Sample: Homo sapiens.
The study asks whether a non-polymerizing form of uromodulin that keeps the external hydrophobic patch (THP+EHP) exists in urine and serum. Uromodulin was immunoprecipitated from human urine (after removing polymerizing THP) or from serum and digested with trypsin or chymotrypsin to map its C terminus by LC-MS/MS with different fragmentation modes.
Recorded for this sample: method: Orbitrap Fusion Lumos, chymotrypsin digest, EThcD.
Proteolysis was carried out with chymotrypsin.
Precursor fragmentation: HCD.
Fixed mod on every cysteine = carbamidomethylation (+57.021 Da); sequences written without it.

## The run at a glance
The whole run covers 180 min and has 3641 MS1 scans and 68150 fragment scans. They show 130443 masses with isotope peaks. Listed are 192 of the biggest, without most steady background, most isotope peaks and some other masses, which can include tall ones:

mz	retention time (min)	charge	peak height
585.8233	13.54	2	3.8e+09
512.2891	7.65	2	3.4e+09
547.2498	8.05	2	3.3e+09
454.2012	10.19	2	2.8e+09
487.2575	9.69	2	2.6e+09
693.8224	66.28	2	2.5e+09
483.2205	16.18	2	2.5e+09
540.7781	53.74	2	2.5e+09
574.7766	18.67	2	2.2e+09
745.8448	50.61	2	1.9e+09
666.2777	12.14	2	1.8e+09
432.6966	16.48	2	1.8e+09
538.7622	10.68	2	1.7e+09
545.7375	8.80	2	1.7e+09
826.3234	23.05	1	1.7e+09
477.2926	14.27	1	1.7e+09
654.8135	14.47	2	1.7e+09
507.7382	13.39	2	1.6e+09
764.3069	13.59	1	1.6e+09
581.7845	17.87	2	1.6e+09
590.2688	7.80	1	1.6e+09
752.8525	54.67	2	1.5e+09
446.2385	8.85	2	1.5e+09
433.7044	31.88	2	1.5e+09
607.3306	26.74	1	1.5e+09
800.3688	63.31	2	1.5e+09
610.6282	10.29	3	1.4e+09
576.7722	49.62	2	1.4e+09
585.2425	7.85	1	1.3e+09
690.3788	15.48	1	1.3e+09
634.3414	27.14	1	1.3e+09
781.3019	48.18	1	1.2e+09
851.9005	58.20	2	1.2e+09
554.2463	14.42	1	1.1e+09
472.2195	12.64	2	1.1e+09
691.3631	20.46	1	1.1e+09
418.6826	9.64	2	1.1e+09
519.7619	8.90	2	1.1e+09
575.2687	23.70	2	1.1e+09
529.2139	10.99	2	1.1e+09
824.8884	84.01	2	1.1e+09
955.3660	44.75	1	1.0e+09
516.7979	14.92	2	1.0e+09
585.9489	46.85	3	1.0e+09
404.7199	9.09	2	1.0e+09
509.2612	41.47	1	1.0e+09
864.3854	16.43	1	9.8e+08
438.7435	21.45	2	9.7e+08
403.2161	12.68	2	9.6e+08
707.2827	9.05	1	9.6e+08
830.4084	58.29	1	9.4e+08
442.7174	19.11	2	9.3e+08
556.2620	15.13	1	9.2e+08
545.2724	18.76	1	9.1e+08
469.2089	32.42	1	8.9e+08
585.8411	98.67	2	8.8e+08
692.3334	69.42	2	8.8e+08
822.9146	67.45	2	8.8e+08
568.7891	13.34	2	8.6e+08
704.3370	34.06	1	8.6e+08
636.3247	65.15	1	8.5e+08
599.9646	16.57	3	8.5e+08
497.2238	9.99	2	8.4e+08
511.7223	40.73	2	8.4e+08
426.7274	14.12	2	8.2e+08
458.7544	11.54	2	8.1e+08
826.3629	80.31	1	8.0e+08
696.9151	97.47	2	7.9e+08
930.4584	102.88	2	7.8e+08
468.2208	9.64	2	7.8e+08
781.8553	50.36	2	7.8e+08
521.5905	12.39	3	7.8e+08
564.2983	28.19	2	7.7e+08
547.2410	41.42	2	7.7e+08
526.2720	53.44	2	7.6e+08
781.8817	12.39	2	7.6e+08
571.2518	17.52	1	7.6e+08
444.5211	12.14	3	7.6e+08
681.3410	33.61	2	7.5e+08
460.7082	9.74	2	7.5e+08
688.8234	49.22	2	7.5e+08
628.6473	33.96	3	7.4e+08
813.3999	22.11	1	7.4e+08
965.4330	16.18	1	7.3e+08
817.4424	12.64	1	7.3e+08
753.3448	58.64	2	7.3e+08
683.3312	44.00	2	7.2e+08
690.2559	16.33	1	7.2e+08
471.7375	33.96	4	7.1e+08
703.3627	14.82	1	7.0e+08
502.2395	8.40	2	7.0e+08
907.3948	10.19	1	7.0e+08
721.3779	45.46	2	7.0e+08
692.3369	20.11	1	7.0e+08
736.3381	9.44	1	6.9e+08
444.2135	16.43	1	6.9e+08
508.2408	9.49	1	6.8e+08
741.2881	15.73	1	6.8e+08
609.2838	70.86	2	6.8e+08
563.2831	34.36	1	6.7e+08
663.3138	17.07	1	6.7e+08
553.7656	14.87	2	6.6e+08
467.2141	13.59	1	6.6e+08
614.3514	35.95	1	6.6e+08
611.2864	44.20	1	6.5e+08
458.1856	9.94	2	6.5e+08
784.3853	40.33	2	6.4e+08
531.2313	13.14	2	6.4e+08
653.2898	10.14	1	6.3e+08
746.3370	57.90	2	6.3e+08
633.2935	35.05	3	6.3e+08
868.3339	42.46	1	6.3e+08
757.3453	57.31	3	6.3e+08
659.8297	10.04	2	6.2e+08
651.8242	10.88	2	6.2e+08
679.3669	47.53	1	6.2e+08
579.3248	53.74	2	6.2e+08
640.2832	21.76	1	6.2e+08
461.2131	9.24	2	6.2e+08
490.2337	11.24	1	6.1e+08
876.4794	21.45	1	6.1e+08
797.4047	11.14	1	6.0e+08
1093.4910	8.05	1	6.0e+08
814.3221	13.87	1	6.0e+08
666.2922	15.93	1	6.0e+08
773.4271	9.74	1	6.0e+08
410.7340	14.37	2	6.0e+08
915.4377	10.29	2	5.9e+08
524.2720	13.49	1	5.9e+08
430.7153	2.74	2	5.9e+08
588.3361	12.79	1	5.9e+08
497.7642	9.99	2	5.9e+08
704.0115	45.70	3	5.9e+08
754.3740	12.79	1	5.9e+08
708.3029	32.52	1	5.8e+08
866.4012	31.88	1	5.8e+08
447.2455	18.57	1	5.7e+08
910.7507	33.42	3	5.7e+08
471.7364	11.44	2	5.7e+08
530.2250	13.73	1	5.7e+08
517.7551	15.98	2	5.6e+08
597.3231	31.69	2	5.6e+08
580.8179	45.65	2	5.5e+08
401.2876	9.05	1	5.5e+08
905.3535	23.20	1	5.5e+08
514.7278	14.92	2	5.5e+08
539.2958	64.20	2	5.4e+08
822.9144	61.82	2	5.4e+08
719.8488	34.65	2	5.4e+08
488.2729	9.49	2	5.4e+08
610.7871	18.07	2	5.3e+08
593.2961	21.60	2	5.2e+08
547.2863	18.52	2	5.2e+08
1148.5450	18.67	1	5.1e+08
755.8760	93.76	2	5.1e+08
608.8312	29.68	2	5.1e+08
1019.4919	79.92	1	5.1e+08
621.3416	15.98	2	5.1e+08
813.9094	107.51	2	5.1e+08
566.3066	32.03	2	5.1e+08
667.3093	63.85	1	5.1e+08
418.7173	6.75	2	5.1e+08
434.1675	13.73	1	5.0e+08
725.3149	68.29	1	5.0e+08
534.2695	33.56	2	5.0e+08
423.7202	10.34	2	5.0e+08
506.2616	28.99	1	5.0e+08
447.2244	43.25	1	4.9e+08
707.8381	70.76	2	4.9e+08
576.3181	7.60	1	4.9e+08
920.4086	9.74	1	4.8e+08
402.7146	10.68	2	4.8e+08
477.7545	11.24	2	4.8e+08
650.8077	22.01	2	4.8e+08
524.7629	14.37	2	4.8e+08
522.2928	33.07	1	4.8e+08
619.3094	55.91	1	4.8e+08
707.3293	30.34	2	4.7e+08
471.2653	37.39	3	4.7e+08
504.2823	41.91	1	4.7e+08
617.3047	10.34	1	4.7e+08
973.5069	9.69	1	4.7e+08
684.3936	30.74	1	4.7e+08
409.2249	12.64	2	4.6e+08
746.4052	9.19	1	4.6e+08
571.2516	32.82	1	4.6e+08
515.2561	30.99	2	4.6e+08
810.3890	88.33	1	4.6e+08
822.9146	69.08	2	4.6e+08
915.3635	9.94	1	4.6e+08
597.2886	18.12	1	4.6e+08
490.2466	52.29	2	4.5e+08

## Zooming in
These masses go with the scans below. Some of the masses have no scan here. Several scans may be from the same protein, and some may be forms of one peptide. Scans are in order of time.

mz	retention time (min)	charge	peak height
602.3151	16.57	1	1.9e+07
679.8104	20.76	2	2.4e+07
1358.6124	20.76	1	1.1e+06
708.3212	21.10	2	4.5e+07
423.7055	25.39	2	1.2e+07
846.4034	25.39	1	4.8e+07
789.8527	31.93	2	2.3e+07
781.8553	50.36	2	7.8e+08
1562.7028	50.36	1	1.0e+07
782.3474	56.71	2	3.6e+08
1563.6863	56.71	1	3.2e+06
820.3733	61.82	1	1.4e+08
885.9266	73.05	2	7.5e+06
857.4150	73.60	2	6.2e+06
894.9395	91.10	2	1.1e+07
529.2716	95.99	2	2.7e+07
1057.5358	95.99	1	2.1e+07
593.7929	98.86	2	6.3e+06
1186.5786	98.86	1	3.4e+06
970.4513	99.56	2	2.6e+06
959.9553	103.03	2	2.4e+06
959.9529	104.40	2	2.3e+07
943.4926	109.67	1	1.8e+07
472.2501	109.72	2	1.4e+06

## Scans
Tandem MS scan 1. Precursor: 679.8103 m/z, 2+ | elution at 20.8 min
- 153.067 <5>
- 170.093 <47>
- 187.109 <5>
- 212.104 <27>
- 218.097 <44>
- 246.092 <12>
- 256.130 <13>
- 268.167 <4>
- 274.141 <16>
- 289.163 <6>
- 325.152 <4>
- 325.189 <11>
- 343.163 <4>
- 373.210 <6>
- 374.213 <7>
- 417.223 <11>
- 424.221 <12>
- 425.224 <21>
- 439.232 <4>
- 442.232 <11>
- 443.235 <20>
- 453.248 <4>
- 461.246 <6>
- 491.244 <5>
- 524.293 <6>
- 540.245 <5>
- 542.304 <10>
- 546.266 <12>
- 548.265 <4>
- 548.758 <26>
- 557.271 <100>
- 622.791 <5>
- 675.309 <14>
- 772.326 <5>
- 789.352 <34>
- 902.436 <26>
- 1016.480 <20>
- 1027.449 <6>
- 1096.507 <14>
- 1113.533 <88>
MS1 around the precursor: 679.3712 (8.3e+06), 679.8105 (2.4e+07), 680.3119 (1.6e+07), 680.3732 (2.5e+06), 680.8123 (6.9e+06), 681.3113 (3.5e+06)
Putative peptide: NMPNLNEEQRN, 0.99
Protein: Immunoglobulin G-binding protein A (spa, P38507, Staphylococcus aureus), a common contaminant
Explained peaks: y2 289.16 | y3 417.22 | y4 546.27 | y5 675.31 | y6 789.35 | y7 902.44 | y8 1016.48 | y9 1113.53 | y9^2+ 557.27 | y10^2+ 622.79 | b2 246.09 | y6-NH3 772.33 | y9-NH3 1096.51 | y9-H2O^2+ 548.27 | y9-NH3^2+ 548.76 | a2 218.10 | internal PN 212.10 | internal PNL 325.19 | internal PNLN 439.23

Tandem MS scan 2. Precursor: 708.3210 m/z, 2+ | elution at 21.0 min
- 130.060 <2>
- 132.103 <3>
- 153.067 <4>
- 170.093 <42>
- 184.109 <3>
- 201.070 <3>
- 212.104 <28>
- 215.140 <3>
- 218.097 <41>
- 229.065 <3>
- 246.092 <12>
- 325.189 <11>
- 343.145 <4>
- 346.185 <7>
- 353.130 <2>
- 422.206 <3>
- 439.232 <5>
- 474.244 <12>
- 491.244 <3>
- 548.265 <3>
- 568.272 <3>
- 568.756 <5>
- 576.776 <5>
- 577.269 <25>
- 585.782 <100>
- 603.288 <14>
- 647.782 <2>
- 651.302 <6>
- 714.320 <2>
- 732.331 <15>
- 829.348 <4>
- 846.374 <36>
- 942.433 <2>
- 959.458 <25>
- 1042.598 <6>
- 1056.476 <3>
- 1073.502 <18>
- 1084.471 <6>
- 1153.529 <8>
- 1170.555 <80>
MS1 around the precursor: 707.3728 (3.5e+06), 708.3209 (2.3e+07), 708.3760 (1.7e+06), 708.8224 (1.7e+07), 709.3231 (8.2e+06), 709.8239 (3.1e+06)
Relative to scan 1, this peptide measures about 57.02 Da heavier. Recurring here: scan 1's b2. Moved by the same mass: that scan's y2 to 346.19 (y3 here), y3 to 474.24 (y4 here), y4 to 603.29 (y5 here), y5 to 732.33 (y6 here), y6 to 846.37 (y7 here).
Putative peptide: NMPNLNEEQRNG, 0.99
Protein: Immunoglobulin G-binding protein A (spa, P38507, Staphylococcus aureus), a common contaminant
Explained peaks: y3 346.19 | y4 474.24 | y5 603.29 | y6 732.33 | y7 846.37 | y8 959.46 | y9 1073.50 | y10 1170.56 | y10^2+ 585.78 | y11^2+ 651.30 | b2 246.09 | b3 343.15 | y6-H2O 714.32 | y7-NH3 829.35 | y8-NH3 942.43 | y9-NH3 1056.48 | y10-NH3 1153.53 | y10-H2O^2+ 576.78 | y10-NH3^2+ 577.27 | b2-NH3 229.07 | a2 218.10 | internal PN-CO 184.11 | internal PN 212.10 | internal PNL 325.19 | internal PNLN 439.23 | internal PNLNE 568.27

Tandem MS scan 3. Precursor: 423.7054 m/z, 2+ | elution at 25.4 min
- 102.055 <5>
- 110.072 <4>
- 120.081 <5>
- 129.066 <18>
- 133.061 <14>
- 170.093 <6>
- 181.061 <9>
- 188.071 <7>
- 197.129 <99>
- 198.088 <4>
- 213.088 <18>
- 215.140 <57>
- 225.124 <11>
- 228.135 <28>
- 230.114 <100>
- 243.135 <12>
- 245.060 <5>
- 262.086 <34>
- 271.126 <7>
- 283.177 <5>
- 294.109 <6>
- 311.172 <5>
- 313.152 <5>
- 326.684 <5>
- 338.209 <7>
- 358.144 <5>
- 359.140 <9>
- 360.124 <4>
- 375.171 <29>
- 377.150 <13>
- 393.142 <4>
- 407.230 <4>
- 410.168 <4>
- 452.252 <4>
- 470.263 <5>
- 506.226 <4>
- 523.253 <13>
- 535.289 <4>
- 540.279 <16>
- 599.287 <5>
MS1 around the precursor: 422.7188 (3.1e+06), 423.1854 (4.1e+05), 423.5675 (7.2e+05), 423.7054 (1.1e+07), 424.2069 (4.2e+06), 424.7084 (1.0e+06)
Putative peptide: EILNM[+15.9949]PN, 0.99
Protein: Immunoglobulin G-binding protein A (spa, P38507, Staphylococcus aureus), a common contaminant
Explained peaks: y1 133.06 | y2 230.11 | y3 377.15 | b2 243.14 | b4 470.26 | y2-NH3 213.09 | y3-CH4SO 313.15 | y3-H2O 359.14 | y3-NH3 360.12 | y5-CH4SO 540.28 | b2-H2O 225.12 | b3-H2O 338.21 | b4-H2O 452.25 | b5-H2O 599.29 | a1 102.06 | a2 215.14 | internal LN 228.14 | internal NM[+15.9949] 262.09 | internal LNM[+15.9949] 375.17

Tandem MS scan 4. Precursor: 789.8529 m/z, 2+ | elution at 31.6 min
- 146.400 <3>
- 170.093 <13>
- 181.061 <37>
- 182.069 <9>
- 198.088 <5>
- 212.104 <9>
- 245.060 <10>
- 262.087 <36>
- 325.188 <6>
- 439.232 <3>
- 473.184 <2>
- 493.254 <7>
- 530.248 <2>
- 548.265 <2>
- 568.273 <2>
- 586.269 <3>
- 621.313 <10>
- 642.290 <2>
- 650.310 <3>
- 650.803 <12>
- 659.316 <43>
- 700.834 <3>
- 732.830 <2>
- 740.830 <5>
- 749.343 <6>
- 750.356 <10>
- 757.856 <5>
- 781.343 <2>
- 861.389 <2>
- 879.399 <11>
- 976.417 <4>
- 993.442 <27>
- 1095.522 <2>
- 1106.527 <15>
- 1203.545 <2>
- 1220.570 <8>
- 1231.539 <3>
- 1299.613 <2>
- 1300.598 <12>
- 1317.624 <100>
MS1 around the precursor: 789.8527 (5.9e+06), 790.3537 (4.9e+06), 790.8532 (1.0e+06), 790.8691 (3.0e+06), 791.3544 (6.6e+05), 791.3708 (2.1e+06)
Putative peptide: NM[+15.9949]PNLNEEQRNGF, 0.99
Protein: Immunoglobulin G-binding protein A (spa, P38507, Staphylococcus aureus), a common contaminant
Explained peaks: y4 493.25 | y5 621.31 | y6 750.36 | y7 879.40 | y8 993.44 | y9 1106.53 | y10 1220.57 | y11 1317.62 | y11^2+ 659.32 | y12^2+ 732.83 | b2 262.09 | b4 473.18 | b5 586.27 | y7-H2O 861.39 | y8-NH3 976.42 | y10-NH3 1203.55 | y11-H2O 1299.61 | y11-NH3 1300.60 | y11-H2O^2+ 650.31 | y11-NH3^2+ 650.80 | y12-CH4SO^2+ 700.83 | b2-CH4SO 198.09 | b2-NH3 245.06 | precursor-CH4SO^2+ 757.86 | precursor-NH3^2+ 781.34 | internal PN 212.10 | internal PNL 325.19 | internal PNLN 439.23 | internal PNLNE 568.27

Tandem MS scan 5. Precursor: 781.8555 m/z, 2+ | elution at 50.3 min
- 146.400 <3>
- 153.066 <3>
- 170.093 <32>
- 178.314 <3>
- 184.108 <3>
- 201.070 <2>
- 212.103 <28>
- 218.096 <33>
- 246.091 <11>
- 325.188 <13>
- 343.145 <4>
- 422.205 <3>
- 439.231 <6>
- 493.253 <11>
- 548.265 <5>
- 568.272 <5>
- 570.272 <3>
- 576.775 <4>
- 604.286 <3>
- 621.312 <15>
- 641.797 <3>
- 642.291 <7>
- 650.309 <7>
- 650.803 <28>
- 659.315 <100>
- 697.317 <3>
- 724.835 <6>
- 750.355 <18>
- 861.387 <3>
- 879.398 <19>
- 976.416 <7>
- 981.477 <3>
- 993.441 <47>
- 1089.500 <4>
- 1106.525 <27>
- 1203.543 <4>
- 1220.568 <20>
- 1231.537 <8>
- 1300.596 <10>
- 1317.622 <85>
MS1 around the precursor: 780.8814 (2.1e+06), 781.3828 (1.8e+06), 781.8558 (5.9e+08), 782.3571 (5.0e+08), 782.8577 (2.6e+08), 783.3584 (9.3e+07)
Compared with scan 4, this peptide measures about 15.99 Da lighter. The peaks in common include scan 4's y5, y6, y7, y8, y9, y10, y11 and y11^2+. Shifted by that mass, divided by the ion's charge: that scan's b2 to 246.09, b5 to 570.27, y12^2+ to 724.84.
Putative peptide: NMPNLNEEQRNGF, 0.99
Protein: Immunoglobulin G-binding protein A (spa, P38507, Staphylococcus aureus), a common contaminant
Explained peaks: y4 493.25 | y5 621.31 | y6 750.36 | y7 879.40 | y8 993.44 | y9 1106.53 | y10 1220.57 | y11 1317.62 | y11^2+ 659.32 | y12^2+ 724.84 | b2 246.09 | b3 343.15 | b5 570.27 | y5-NH3 604.29 | y7-H2O 861.39 | y8-NH3 976.42 | y9-NH3 1089.50 | y10-NH3 1203.54 | y11-NH3 1300.60 | y11-H2O^2+ 650.31 | y11-NH3^2+ 650.80 | a2 218.10 | internal PN-CO 184.11 | internal PN 212.10 | internal PNL 325.19 | internal PNLN 439.23 | internal PNLNE 568.27 | internal PNLNEE 697.32

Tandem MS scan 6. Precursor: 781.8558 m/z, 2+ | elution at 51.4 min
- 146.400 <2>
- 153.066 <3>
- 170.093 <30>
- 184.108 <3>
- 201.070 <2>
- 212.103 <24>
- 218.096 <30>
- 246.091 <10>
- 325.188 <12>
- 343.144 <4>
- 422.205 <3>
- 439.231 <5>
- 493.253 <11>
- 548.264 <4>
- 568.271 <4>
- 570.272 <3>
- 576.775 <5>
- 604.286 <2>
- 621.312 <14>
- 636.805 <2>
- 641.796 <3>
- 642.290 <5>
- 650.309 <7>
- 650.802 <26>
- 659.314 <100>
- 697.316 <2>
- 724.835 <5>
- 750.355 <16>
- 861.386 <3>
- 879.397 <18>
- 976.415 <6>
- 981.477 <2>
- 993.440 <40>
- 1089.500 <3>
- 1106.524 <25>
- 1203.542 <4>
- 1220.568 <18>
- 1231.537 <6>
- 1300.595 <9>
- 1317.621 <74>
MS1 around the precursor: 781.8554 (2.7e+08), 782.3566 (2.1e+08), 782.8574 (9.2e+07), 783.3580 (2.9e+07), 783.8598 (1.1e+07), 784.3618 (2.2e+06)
The same precursor as scan 5. Shared peaks include scan 5's y6, y7, y8, y9, y10, y11, y11^2+ and y12^2+.
Putative peptide: NMPNLNEEQRNGF, 0.99
Protein: Immunoglobulin G-binding protein A (spa, P38507, Staphylococcus aureus), a common contaminant
Explained peaks: y4 493.25 | y5 621.31 | y6 750.36 | y7 879.40 | y8 993.44 | y9 1106.52 | y10 1220.57 | y11 1317.62 | y11^2+ 659.31 | y12^2+ 724.84 | b2 246.09 | b3 343.14 | b5 570.27 | y5-NH3 604.29 | y7-H2O 861.39 | y8-NH3 976.42 | y9-NH3 1089.50 | y10-NH3 1203.54 | y11-NH3 1300.60 | y11-H2O^2+ 650.31 | y11-NH3^2+ 650.80 | a2 218.10 | internal PN-CO 184.11 | internal PN 212.10 | internal PNL 325.19 | internal PNLN 439.23 | internal PNLNE 568.27 | internal PNLNEE 697.32

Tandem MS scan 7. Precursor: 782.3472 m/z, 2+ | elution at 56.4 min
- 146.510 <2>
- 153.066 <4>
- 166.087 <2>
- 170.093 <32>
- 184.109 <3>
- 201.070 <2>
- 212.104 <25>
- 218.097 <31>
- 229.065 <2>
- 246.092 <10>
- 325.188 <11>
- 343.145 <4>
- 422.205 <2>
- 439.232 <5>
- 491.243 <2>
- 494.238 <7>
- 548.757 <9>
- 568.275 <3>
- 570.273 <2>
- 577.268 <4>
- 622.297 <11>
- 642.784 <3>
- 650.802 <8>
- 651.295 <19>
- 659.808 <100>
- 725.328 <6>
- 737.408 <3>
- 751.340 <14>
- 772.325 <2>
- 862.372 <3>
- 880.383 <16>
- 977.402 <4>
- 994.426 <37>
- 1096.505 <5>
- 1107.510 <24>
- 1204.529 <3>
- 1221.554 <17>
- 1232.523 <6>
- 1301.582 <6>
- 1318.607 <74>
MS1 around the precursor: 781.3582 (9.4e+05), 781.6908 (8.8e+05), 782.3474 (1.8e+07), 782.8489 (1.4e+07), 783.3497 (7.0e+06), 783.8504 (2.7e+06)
Relative to scan 6, this peptide measures about 0.98 Da heavier. The peaks in common include that scan's b2, b3 and b5. Shifted by that mass: that scan's y4 to 494.24, y5 to 622.30, y6 to 751.34, y7 to 880.38, y8 to 994.43.
Putative peptide: NMPNLNEEQRN[+0.9840]GF, 0.95
Protein: Immunoglobulin G-binding protein A (spa, P38507, Staphylococcus aureus), a common contaminant
Explained peaks: y1 166.09 | y4 494.24 | y5 622.30 | y6 751.34 | y7 880.38 | y8 994.43 | y9 1107.51 | y10 1221.55 | y11 1318.61 | y11^2+ 659.81 | y12^2+ 725.33 | b2 246.09 | b3 343.15 | b5 570.27 | y7-H2O 862.37 | y8-NH3 977.40 | y10-NH3 1204.53 | y11-NH3 1301.58 | y11-H2O^2+ 650.80 | y11-NH3^2+ 651.30 | b2-NH3 229.07 | a2 218.10 | internal PN-CO 184.11 | internal PN 212.10 | internal PNL 325.19 | internal PNLN 439.23 | internal PNLNE 568.28

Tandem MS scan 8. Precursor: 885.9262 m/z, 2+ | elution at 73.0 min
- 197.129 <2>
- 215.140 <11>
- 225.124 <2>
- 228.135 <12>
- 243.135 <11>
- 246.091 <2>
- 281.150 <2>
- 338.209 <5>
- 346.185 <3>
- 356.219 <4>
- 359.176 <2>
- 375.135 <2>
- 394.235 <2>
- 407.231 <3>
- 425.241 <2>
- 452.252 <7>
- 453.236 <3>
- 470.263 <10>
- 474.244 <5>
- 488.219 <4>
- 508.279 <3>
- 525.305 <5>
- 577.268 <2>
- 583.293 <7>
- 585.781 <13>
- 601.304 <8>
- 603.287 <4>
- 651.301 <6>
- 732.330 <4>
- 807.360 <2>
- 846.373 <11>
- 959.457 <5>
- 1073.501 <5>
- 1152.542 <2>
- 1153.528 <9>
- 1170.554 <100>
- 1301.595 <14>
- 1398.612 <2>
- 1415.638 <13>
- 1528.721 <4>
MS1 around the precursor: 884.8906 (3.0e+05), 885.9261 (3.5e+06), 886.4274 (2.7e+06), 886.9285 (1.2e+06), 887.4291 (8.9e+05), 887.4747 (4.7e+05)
Against scan 2, the neutral mass is about 355.21 Da heavier. The peaks in common include that scan's y5, y6, y7, y8, y9, y10, y10^2+ and y11^2+. Moved by the same mass: that scan's b2 to 601.30 (b5 here).
Putative peptide: EILNMPNLNEEQRNG, 0.99
Protein: Immunoglobulin G-binding protein A (spa, P38507, Staphylococcus aureus), a common contaminant
Explained peaks: y3 346.19 | y4 474.24 | y5 603.29 | y6 732.33 | y7 846.37 | y8 959.46 | y9 1073.50 | y10 1170.55 | y10^2+ 585.78 | y11 1301.60 | y11^2+ 651.30 | y12 1415.64 | y13 1528.72 | b2 243.14 | b3 356.22 | b4 470.26 | b5 601.30 | y10-H2O 1152.54 | y10-NH3 1153.53 | y10-NH3^2+ 577.27 | y12-NH3 1398.61 | b2-H2O 225.12 | b3-H2O 338.21 | b4-H2O 452.25 | b4-NH3 453.24 | b5-H2O 583.29 | a2 215.14 | internal LN 228.14 | internal NM 246.09 | internal LNM 359.18

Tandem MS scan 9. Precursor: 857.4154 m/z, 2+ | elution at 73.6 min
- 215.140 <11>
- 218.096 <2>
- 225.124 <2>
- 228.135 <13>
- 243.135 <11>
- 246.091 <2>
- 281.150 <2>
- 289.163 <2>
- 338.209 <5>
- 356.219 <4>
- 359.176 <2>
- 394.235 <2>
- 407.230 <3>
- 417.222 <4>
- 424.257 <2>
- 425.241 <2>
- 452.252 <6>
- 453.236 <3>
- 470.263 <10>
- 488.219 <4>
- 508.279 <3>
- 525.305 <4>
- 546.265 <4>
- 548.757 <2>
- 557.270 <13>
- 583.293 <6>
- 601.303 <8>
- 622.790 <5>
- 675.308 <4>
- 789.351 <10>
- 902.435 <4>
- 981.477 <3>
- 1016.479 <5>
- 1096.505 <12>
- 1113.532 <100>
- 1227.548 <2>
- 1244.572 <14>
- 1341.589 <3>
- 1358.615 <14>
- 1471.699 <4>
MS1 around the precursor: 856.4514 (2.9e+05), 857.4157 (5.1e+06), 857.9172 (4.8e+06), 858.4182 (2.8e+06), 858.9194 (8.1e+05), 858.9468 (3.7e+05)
Against scan 8, the neutral mass is about 57.02 Da lighter. Recurring here: scan 8's b2, b3, b4 and b5. Shifted by that mass: that scan's y3 to 289.16 (y2 here), y4 to 417.22 (y3 here), y5 to 546.27 (y4 here), y6 to 675.31 (y5 here), y7 to 789.35 (y6 here).
Putative peptide: EILNMPNLNEEQRN, 0.99
Protein: Immunoglobulin G-binding protein A (spa, P38507, Staphylococcus aureus), a common contaminant
Explained peaks: y2 289.16 | y3 417.22 | y4 546.27 | y5 675.31 | y6 789.35 | y7 902.44 | y8 1016.48 | y9 1113.53 | y9^2+ 557.27 | y10 1244.57 | y10^2+ 622.79 | y11 1358.62 | y12 1471.70 | b2 243.14 | b3 356.22 | b4 470.26 | b5 601.30 | y9-NH3 1096.51 | y9-NH3^2+ 548.76 | y10-NH3 1227.55 | y11-NH3 1341.59 | b2-H2O 225.12 | b3-H2O 338.21 | b4-H2O 452.25 | b4-NH3 453.24 | b5-H2O 583.29 | a2 215.14 | internal NM-CO 218.10 | internal LN 228.14 | internal NM 246.09 | internal LNM 359.18

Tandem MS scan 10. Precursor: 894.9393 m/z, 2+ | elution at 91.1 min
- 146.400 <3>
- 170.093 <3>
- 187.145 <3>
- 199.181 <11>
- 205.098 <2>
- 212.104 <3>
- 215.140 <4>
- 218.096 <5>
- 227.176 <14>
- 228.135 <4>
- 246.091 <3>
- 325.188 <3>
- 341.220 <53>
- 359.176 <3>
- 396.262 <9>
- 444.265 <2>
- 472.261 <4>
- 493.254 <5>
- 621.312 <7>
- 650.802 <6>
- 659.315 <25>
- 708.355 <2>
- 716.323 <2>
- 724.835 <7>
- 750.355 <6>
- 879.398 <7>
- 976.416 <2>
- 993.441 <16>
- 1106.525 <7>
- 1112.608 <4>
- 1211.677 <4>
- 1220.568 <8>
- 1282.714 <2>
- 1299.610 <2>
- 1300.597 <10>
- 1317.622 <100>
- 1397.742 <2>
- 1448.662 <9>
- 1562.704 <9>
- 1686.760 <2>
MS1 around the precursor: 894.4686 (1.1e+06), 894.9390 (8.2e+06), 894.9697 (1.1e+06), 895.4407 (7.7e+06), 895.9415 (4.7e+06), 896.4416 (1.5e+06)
Against scan 6, this peptide measures about 226.17 Da heavier. The peaks in common include that scan's y6, y7, y8, y9, y10, y11, y11^2+ and y12^2+. Shifted by that mass: scan 6's b2 to 472.26 (b4 here).
Putative peptide: ILNMPNLNEEQRNGF, 0.99
Protein: Immunoglobulin G-binding protein A (spa, P38507, Staphylococcus aureus), a common contaminant
Explained peaks: y4 493.25 | y5 621.31 | y6 750.36 | y7 879.40 | y8 993.44 | y9 1106.53 | y10 1220.57 | y11 1317.62 | y11^2+ 659.32 | y12 1448.66 | y12^2+ 724.84 | y13 1562.70 | b2 227.18 | b3 341.22 | b4 472.26 | y2-H2O 205.10 | y8-NH3 976.42 | y11-H2O 1299.61 | y11-NH3 1300.60 | y11-NH3^2+ 650.80 | y12-NH3^2+ 716.32 | a2 199.18 | a4 444.27 | internal PN 212.10 | internal NM-CO 218.10 | internal LN 228.14 | internal NM 246.09 | internal PNL 325.19 | internal LNM 359.18

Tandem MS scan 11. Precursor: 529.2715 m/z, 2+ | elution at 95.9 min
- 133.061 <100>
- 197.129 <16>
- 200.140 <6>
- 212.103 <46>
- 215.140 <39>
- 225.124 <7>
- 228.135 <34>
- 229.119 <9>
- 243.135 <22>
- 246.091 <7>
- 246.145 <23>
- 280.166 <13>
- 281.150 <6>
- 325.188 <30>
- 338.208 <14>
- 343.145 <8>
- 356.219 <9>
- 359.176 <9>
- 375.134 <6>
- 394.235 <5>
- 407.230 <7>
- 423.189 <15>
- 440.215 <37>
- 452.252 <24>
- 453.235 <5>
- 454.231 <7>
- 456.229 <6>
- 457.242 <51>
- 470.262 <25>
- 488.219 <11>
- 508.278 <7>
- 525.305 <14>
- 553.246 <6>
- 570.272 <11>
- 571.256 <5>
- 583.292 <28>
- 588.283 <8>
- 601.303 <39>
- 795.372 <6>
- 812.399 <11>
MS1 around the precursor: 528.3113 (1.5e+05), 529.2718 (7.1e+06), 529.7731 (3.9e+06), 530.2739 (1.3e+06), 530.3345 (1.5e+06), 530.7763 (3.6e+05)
Against scan 9, this peptide measures about 656.29 Da lighter. The peaks in common include scan 9's b2, b3, b4 and b5. Shifted by that mass: scan 9's y6 to 133.06 (y1 here), y7 to 246.15 (y2 here), y9 to 457.24 (y4 here), y10 to 588.28 (y5 here).
Putative peptide: EILNMPNLN, 0.99
Protein: Immunoglobulin G-binding protein A (spa, P38507, Staphylococcus aureus), a common contaminant
Explained peaks: y1 133.06 | y2 246.15 | y4 457.24 | y5 588.28 | b2 243.14 | b3 356.22 | b4 470.26 | b5 601.30 | b7 812.40 | y2-H2O 228.14 | y2-NH3 229.12 | y4-NH3 440.22 | y5-NH3 571.26 | b2-H2O 225.12 | b3-H2O 338.21 | b4-H2O 452.25 | b4-NH3 453.24 | b5-H2O 583.29 | b7-NH3 795.37 | a2 215.14 | internal PN 212.10 | internal NM 246.09 | internal PNL 325.19 | internal NMP 343.15 | internal LNM 359.18 | internal LNMP 456.23

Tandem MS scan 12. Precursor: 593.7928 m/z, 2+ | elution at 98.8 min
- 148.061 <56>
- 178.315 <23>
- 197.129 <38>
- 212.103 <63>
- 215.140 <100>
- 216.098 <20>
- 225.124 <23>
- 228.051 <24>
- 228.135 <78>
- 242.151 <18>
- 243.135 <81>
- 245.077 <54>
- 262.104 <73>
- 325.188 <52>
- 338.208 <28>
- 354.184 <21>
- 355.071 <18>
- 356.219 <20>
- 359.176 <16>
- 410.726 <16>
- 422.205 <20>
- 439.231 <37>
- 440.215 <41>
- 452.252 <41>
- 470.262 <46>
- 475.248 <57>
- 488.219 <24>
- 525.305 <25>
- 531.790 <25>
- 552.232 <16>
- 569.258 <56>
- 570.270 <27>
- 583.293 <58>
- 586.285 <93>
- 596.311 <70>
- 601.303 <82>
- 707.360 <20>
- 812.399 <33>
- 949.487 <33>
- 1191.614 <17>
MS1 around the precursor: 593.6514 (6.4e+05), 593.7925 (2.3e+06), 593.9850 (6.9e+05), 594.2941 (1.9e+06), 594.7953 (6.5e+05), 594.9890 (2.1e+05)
Relative to scan 11, the neutral mass is about 129.04 Da heavier. The peaks in common include scan 11's b2, b3, b4, b5 and b7. Moved by the same mass: scan 11's y1 to 262.10 (y2 here), y4 to 586.29 (y5 here).
Putative peptide: EILNMPNLNE, 0.99
Protein: Immunoglobulin G-binding protein A (spa, P38507, Staphylococcus aureus), a common contaminant
Explained peaks: y1 148.06 | y2 262.10 | y5 586.29 | b2 243.14 | b3 356.22 | b4 470.26 | b5 601.30 | b7 812.40 | y2-NH3 245.08 | y5-NH3 569.26 | b2-H2O 225.12 | b3-H2O 338.21 | b4-H2O 452.25 | b5-H2O 583.29 | a2 215.14 | internal PN 212.10 | internal LN 228.14 | internal PNL 325.19 | internal LNM 359.18 | internal PNLN 439.23

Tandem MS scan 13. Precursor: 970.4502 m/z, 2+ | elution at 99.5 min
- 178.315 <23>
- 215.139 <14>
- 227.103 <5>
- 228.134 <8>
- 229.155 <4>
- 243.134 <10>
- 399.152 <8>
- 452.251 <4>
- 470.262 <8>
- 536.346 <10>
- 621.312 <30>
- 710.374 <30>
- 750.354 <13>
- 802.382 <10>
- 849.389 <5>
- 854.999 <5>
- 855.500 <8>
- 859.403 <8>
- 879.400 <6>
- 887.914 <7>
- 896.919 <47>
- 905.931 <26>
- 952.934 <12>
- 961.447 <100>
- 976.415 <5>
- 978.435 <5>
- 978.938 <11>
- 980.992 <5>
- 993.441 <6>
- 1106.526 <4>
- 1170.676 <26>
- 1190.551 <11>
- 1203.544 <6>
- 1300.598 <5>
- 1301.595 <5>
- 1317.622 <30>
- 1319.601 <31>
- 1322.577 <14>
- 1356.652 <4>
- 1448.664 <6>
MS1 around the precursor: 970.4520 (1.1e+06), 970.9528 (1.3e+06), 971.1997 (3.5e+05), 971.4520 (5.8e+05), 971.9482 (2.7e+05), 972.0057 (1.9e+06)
Putative peptide: not identified

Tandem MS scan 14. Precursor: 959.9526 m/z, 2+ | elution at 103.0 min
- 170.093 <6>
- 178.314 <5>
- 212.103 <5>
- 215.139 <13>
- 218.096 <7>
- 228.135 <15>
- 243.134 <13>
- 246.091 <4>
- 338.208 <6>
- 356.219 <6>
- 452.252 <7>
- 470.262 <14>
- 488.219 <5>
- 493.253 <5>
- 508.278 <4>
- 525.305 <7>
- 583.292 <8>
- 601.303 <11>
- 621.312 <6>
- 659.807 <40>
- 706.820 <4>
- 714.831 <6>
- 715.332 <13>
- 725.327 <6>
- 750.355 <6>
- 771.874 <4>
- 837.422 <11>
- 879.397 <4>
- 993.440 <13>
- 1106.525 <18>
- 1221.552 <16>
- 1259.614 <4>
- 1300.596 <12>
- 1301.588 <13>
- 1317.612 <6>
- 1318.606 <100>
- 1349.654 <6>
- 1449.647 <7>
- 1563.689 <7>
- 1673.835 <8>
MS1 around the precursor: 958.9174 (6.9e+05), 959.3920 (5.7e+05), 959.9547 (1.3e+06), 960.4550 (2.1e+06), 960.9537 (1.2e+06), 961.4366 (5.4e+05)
Relative to scan 7, the neutral mass is about 355.21 Da heavier. Shared peaks include that scan's y10, y11, y11^2+ and y12^2+. Moved by the same mass: that scan's b2 to 601.30 (b5 here).
Putative peptide: EILNMPN[+0.9840]LNEEQRNGF, 0.99
Protein: Immunoglobulin G-binding protein A (spa, P38507, Staphylococcus aureus), a common contaminant
Explained peaks: y4 493.25 | y5 621.31 | y6 750.36 | y7 879.40 | y8 993.44 | y9 1106.53 | y10 1221.55 | y11 1318.61 | y11^2+ 659.81 | y12 1449.65 | y12^2+ 725.33 | y13 1563.69 | b2 243.13 | b3 356.22 | b4 470.26 | b5 601.30 | y8-H2O^2+ 488.22 | y11-H2O 1300.60 | y11-NH3 1301.59 | b3-H2O 338.21 | b4-H2O 452.25 | b5-H2O 583.29 | a2 215.14 | internal NM-CO 218.10 | internal LN 228.14 | internal NM 246.09

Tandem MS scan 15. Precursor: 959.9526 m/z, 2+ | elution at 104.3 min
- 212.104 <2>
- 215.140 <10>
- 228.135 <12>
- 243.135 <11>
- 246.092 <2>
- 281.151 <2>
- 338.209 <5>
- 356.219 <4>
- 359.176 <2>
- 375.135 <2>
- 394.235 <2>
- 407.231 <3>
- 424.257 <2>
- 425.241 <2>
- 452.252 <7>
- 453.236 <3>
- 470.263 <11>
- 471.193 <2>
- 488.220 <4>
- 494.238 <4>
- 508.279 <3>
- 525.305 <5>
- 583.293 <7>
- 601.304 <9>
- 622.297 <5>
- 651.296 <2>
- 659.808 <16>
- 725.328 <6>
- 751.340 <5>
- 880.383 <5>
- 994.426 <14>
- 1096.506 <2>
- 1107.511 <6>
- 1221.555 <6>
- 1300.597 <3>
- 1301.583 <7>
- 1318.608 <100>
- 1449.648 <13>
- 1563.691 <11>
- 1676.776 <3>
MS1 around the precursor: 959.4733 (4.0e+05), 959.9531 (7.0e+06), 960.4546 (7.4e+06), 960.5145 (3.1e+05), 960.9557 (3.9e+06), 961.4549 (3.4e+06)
Same precursor as scan 14. A modification may sit on another residue here, which would move the fragments between the two sites. Shared peaks include scan 14's b4, b5, y10, y11, y11^2+, y12, y12^2+ and y13.
Putative peptide: EILNMPNLNEEQRN[+0.9840]GF, 0.95
Protein: Immunoglobulin G-binding protein A (spa, P38507, Staphylococcus aureus), a common contaminant
Explained peaks: y4 494.24 | y5 622.30 | y6 751.34 | y7 880.38 | y8 994.43 | y9 1107.51 | y10 1221.56 | y11 1318.61 | y11^2+ 659.81 | y12 1449.65 | y12^2+ 725.33 | y13 1563.69 | y14 1676.78 | b2 243.14 | b3 356.22 | b4 470.26 | b5 601.30 | y11-H2O 1300.60 | y11-NH3 1301.58 | y11-NH3^2+ 651.30 | b3-H2O 338.21 | b4-H2O 452.25 | b4-NH3 453.24 | b5-H2O 583.29 | a2 215.14 | internal PN 212.10 | internal LN 228.14 | internal NM 246.09 | internal LNM 359.18

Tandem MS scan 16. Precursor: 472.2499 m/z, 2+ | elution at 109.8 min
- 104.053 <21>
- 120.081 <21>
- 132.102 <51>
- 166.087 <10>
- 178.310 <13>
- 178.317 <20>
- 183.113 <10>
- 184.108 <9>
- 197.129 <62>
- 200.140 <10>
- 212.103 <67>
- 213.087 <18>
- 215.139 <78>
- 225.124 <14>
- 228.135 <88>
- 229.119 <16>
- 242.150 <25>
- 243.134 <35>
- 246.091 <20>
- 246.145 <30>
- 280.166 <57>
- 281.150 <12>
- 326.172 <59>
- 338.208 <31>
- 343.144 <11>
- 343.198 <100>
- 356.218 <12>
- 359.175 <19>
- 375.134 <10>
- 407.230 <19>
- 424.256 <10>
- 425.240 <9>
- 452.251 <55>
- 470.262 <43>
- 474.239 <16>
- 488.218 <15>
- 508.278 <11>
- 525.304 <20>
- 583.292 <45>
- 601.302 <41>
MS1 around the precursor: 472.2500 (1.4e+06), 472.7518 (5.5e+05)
Relative to scan 11, this peptide measures about 114.04 Da lighter. Shared peaks include that scan's b2, b3, b4 and b5. Shifted by that mass: scan 11's y2 to 132.10 (y1 here), y4 to 343.20 (y3 here), y5 to 474.24 (y4 here).
Putative peptide: EILNMPNL, 0.99
Protein: Immunoglobulin G-binding protein A (spa, P38507, Staphylococcus aureus), a common contaminant
Explained peaks: y1 132.10 | y2 246.15 | y3 343.20 | y4 474.24 | b2 243.13 | b3 356.22 | b4 470.26 | b5 601.30 | y2-H2O 228.14 | y2-NH3 229.12 | y3-NH3 326.17 | b2-H2O 225.12 | b3-H2O 338.21 | b4-H2O 452.25 | b5-H2O 583.29 | a2 215.14 | internal PN-CO 184.11 | internal PN 212.10 | internal NM 246.09 | internal NMP 343.14 | internal LNM 359.18 | imm M 104.05

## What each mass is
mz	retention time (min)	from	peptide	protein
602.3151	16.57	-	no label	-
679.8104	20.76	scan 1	NMPNLNEEQRN	spa of Staphylococcus aureus, a contaminant
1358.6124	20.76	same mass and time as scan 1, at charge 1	NMPNLNEEQRN	spa of Staphylococcus aureus, a contaminant
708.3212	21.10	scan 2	NMPNLNEEQRNG	spa of Staphylococcus aureus, a contaminant
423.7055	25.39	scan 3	EILNM[+15.9949]PN	spa of Staphylococcus aureus, a contaminant
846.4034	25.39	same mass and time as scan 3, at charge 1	EILNM[+15.9949]PN	spa of Staphylococcus aureus, a contaminant
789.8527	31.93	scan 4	NM[+15.9949]PNLNEEQRNGF	spa of Staphylococcus aureus, a contaminant
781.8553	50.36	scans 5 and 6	NMPNLNEEQRNGF	spa of Staphylococcus aureus, a contaminant
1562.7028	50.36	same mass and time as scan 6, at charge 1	NMPNLNEEQRNGF	spa of Staphylococcus aureus, a contaminant
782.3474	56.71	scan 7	NMPNLNEEQRN[+0.9840]GF	spa of Staphylococcus aureus, a contaminant
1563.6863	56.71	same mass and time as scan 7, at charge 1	NMPNLNEEQRN[+0.9840]GF	spa of Staphylococcus aureus, a contaminant
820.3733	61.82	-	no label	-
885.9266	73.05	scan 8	EILNMPNLNEEQRNG	spa of Staphylococcus aureus, a contaminant
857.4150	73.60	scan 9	EILNMPNLNEEQRN	spa of Staphylococcus aureus, a contaminant
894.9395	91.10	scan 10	ILNMPNLNEEQRNGF	spa of Staphylococcus aureus, a contaminant
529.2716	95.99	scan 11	EILNMPNLN	spa of Staphylococcus aureus, a contaminant
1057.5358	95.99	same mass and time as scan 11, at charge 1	EILNMPNLN	spa of Staphylococcus aureus, a contaminant
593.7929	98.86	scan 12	EILNMPNLNE	spa of Staphylococcus aureus, a contaminant
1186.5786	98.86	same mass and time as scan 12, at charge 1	EILNMPNLNE	spa of Staphylococcus aureus, a contaminant
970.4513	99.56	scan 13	no label	-
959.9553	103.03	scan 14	EILNMPN[+0.9840]LNEEQRNGF	spa of Staphylococcus aureus, a contaminant
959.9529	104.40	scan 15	EILNMPNLNEEQRN[+0.9840]GF	spa of Staphylococcus aureus, a contaminant
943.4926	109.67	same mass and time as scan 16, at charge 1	EILNMPNL	spa of Staphylococcus aureus, a contaminant
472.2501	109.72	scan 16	EILNMPNL	spa of Staphylococcus aureus, a contaminant

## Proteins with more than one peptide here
- Scans 1, 2, 3, 4, 5, 6, 7, 8, 9, 10, 11, 12, 14, 15 and 16: 11 peptides of Immunoglobulin G-binding protein A (spa, P38507, Staphylococcus aureus), a common contaminant. These scans cover residues 110-125 of its 508 residues.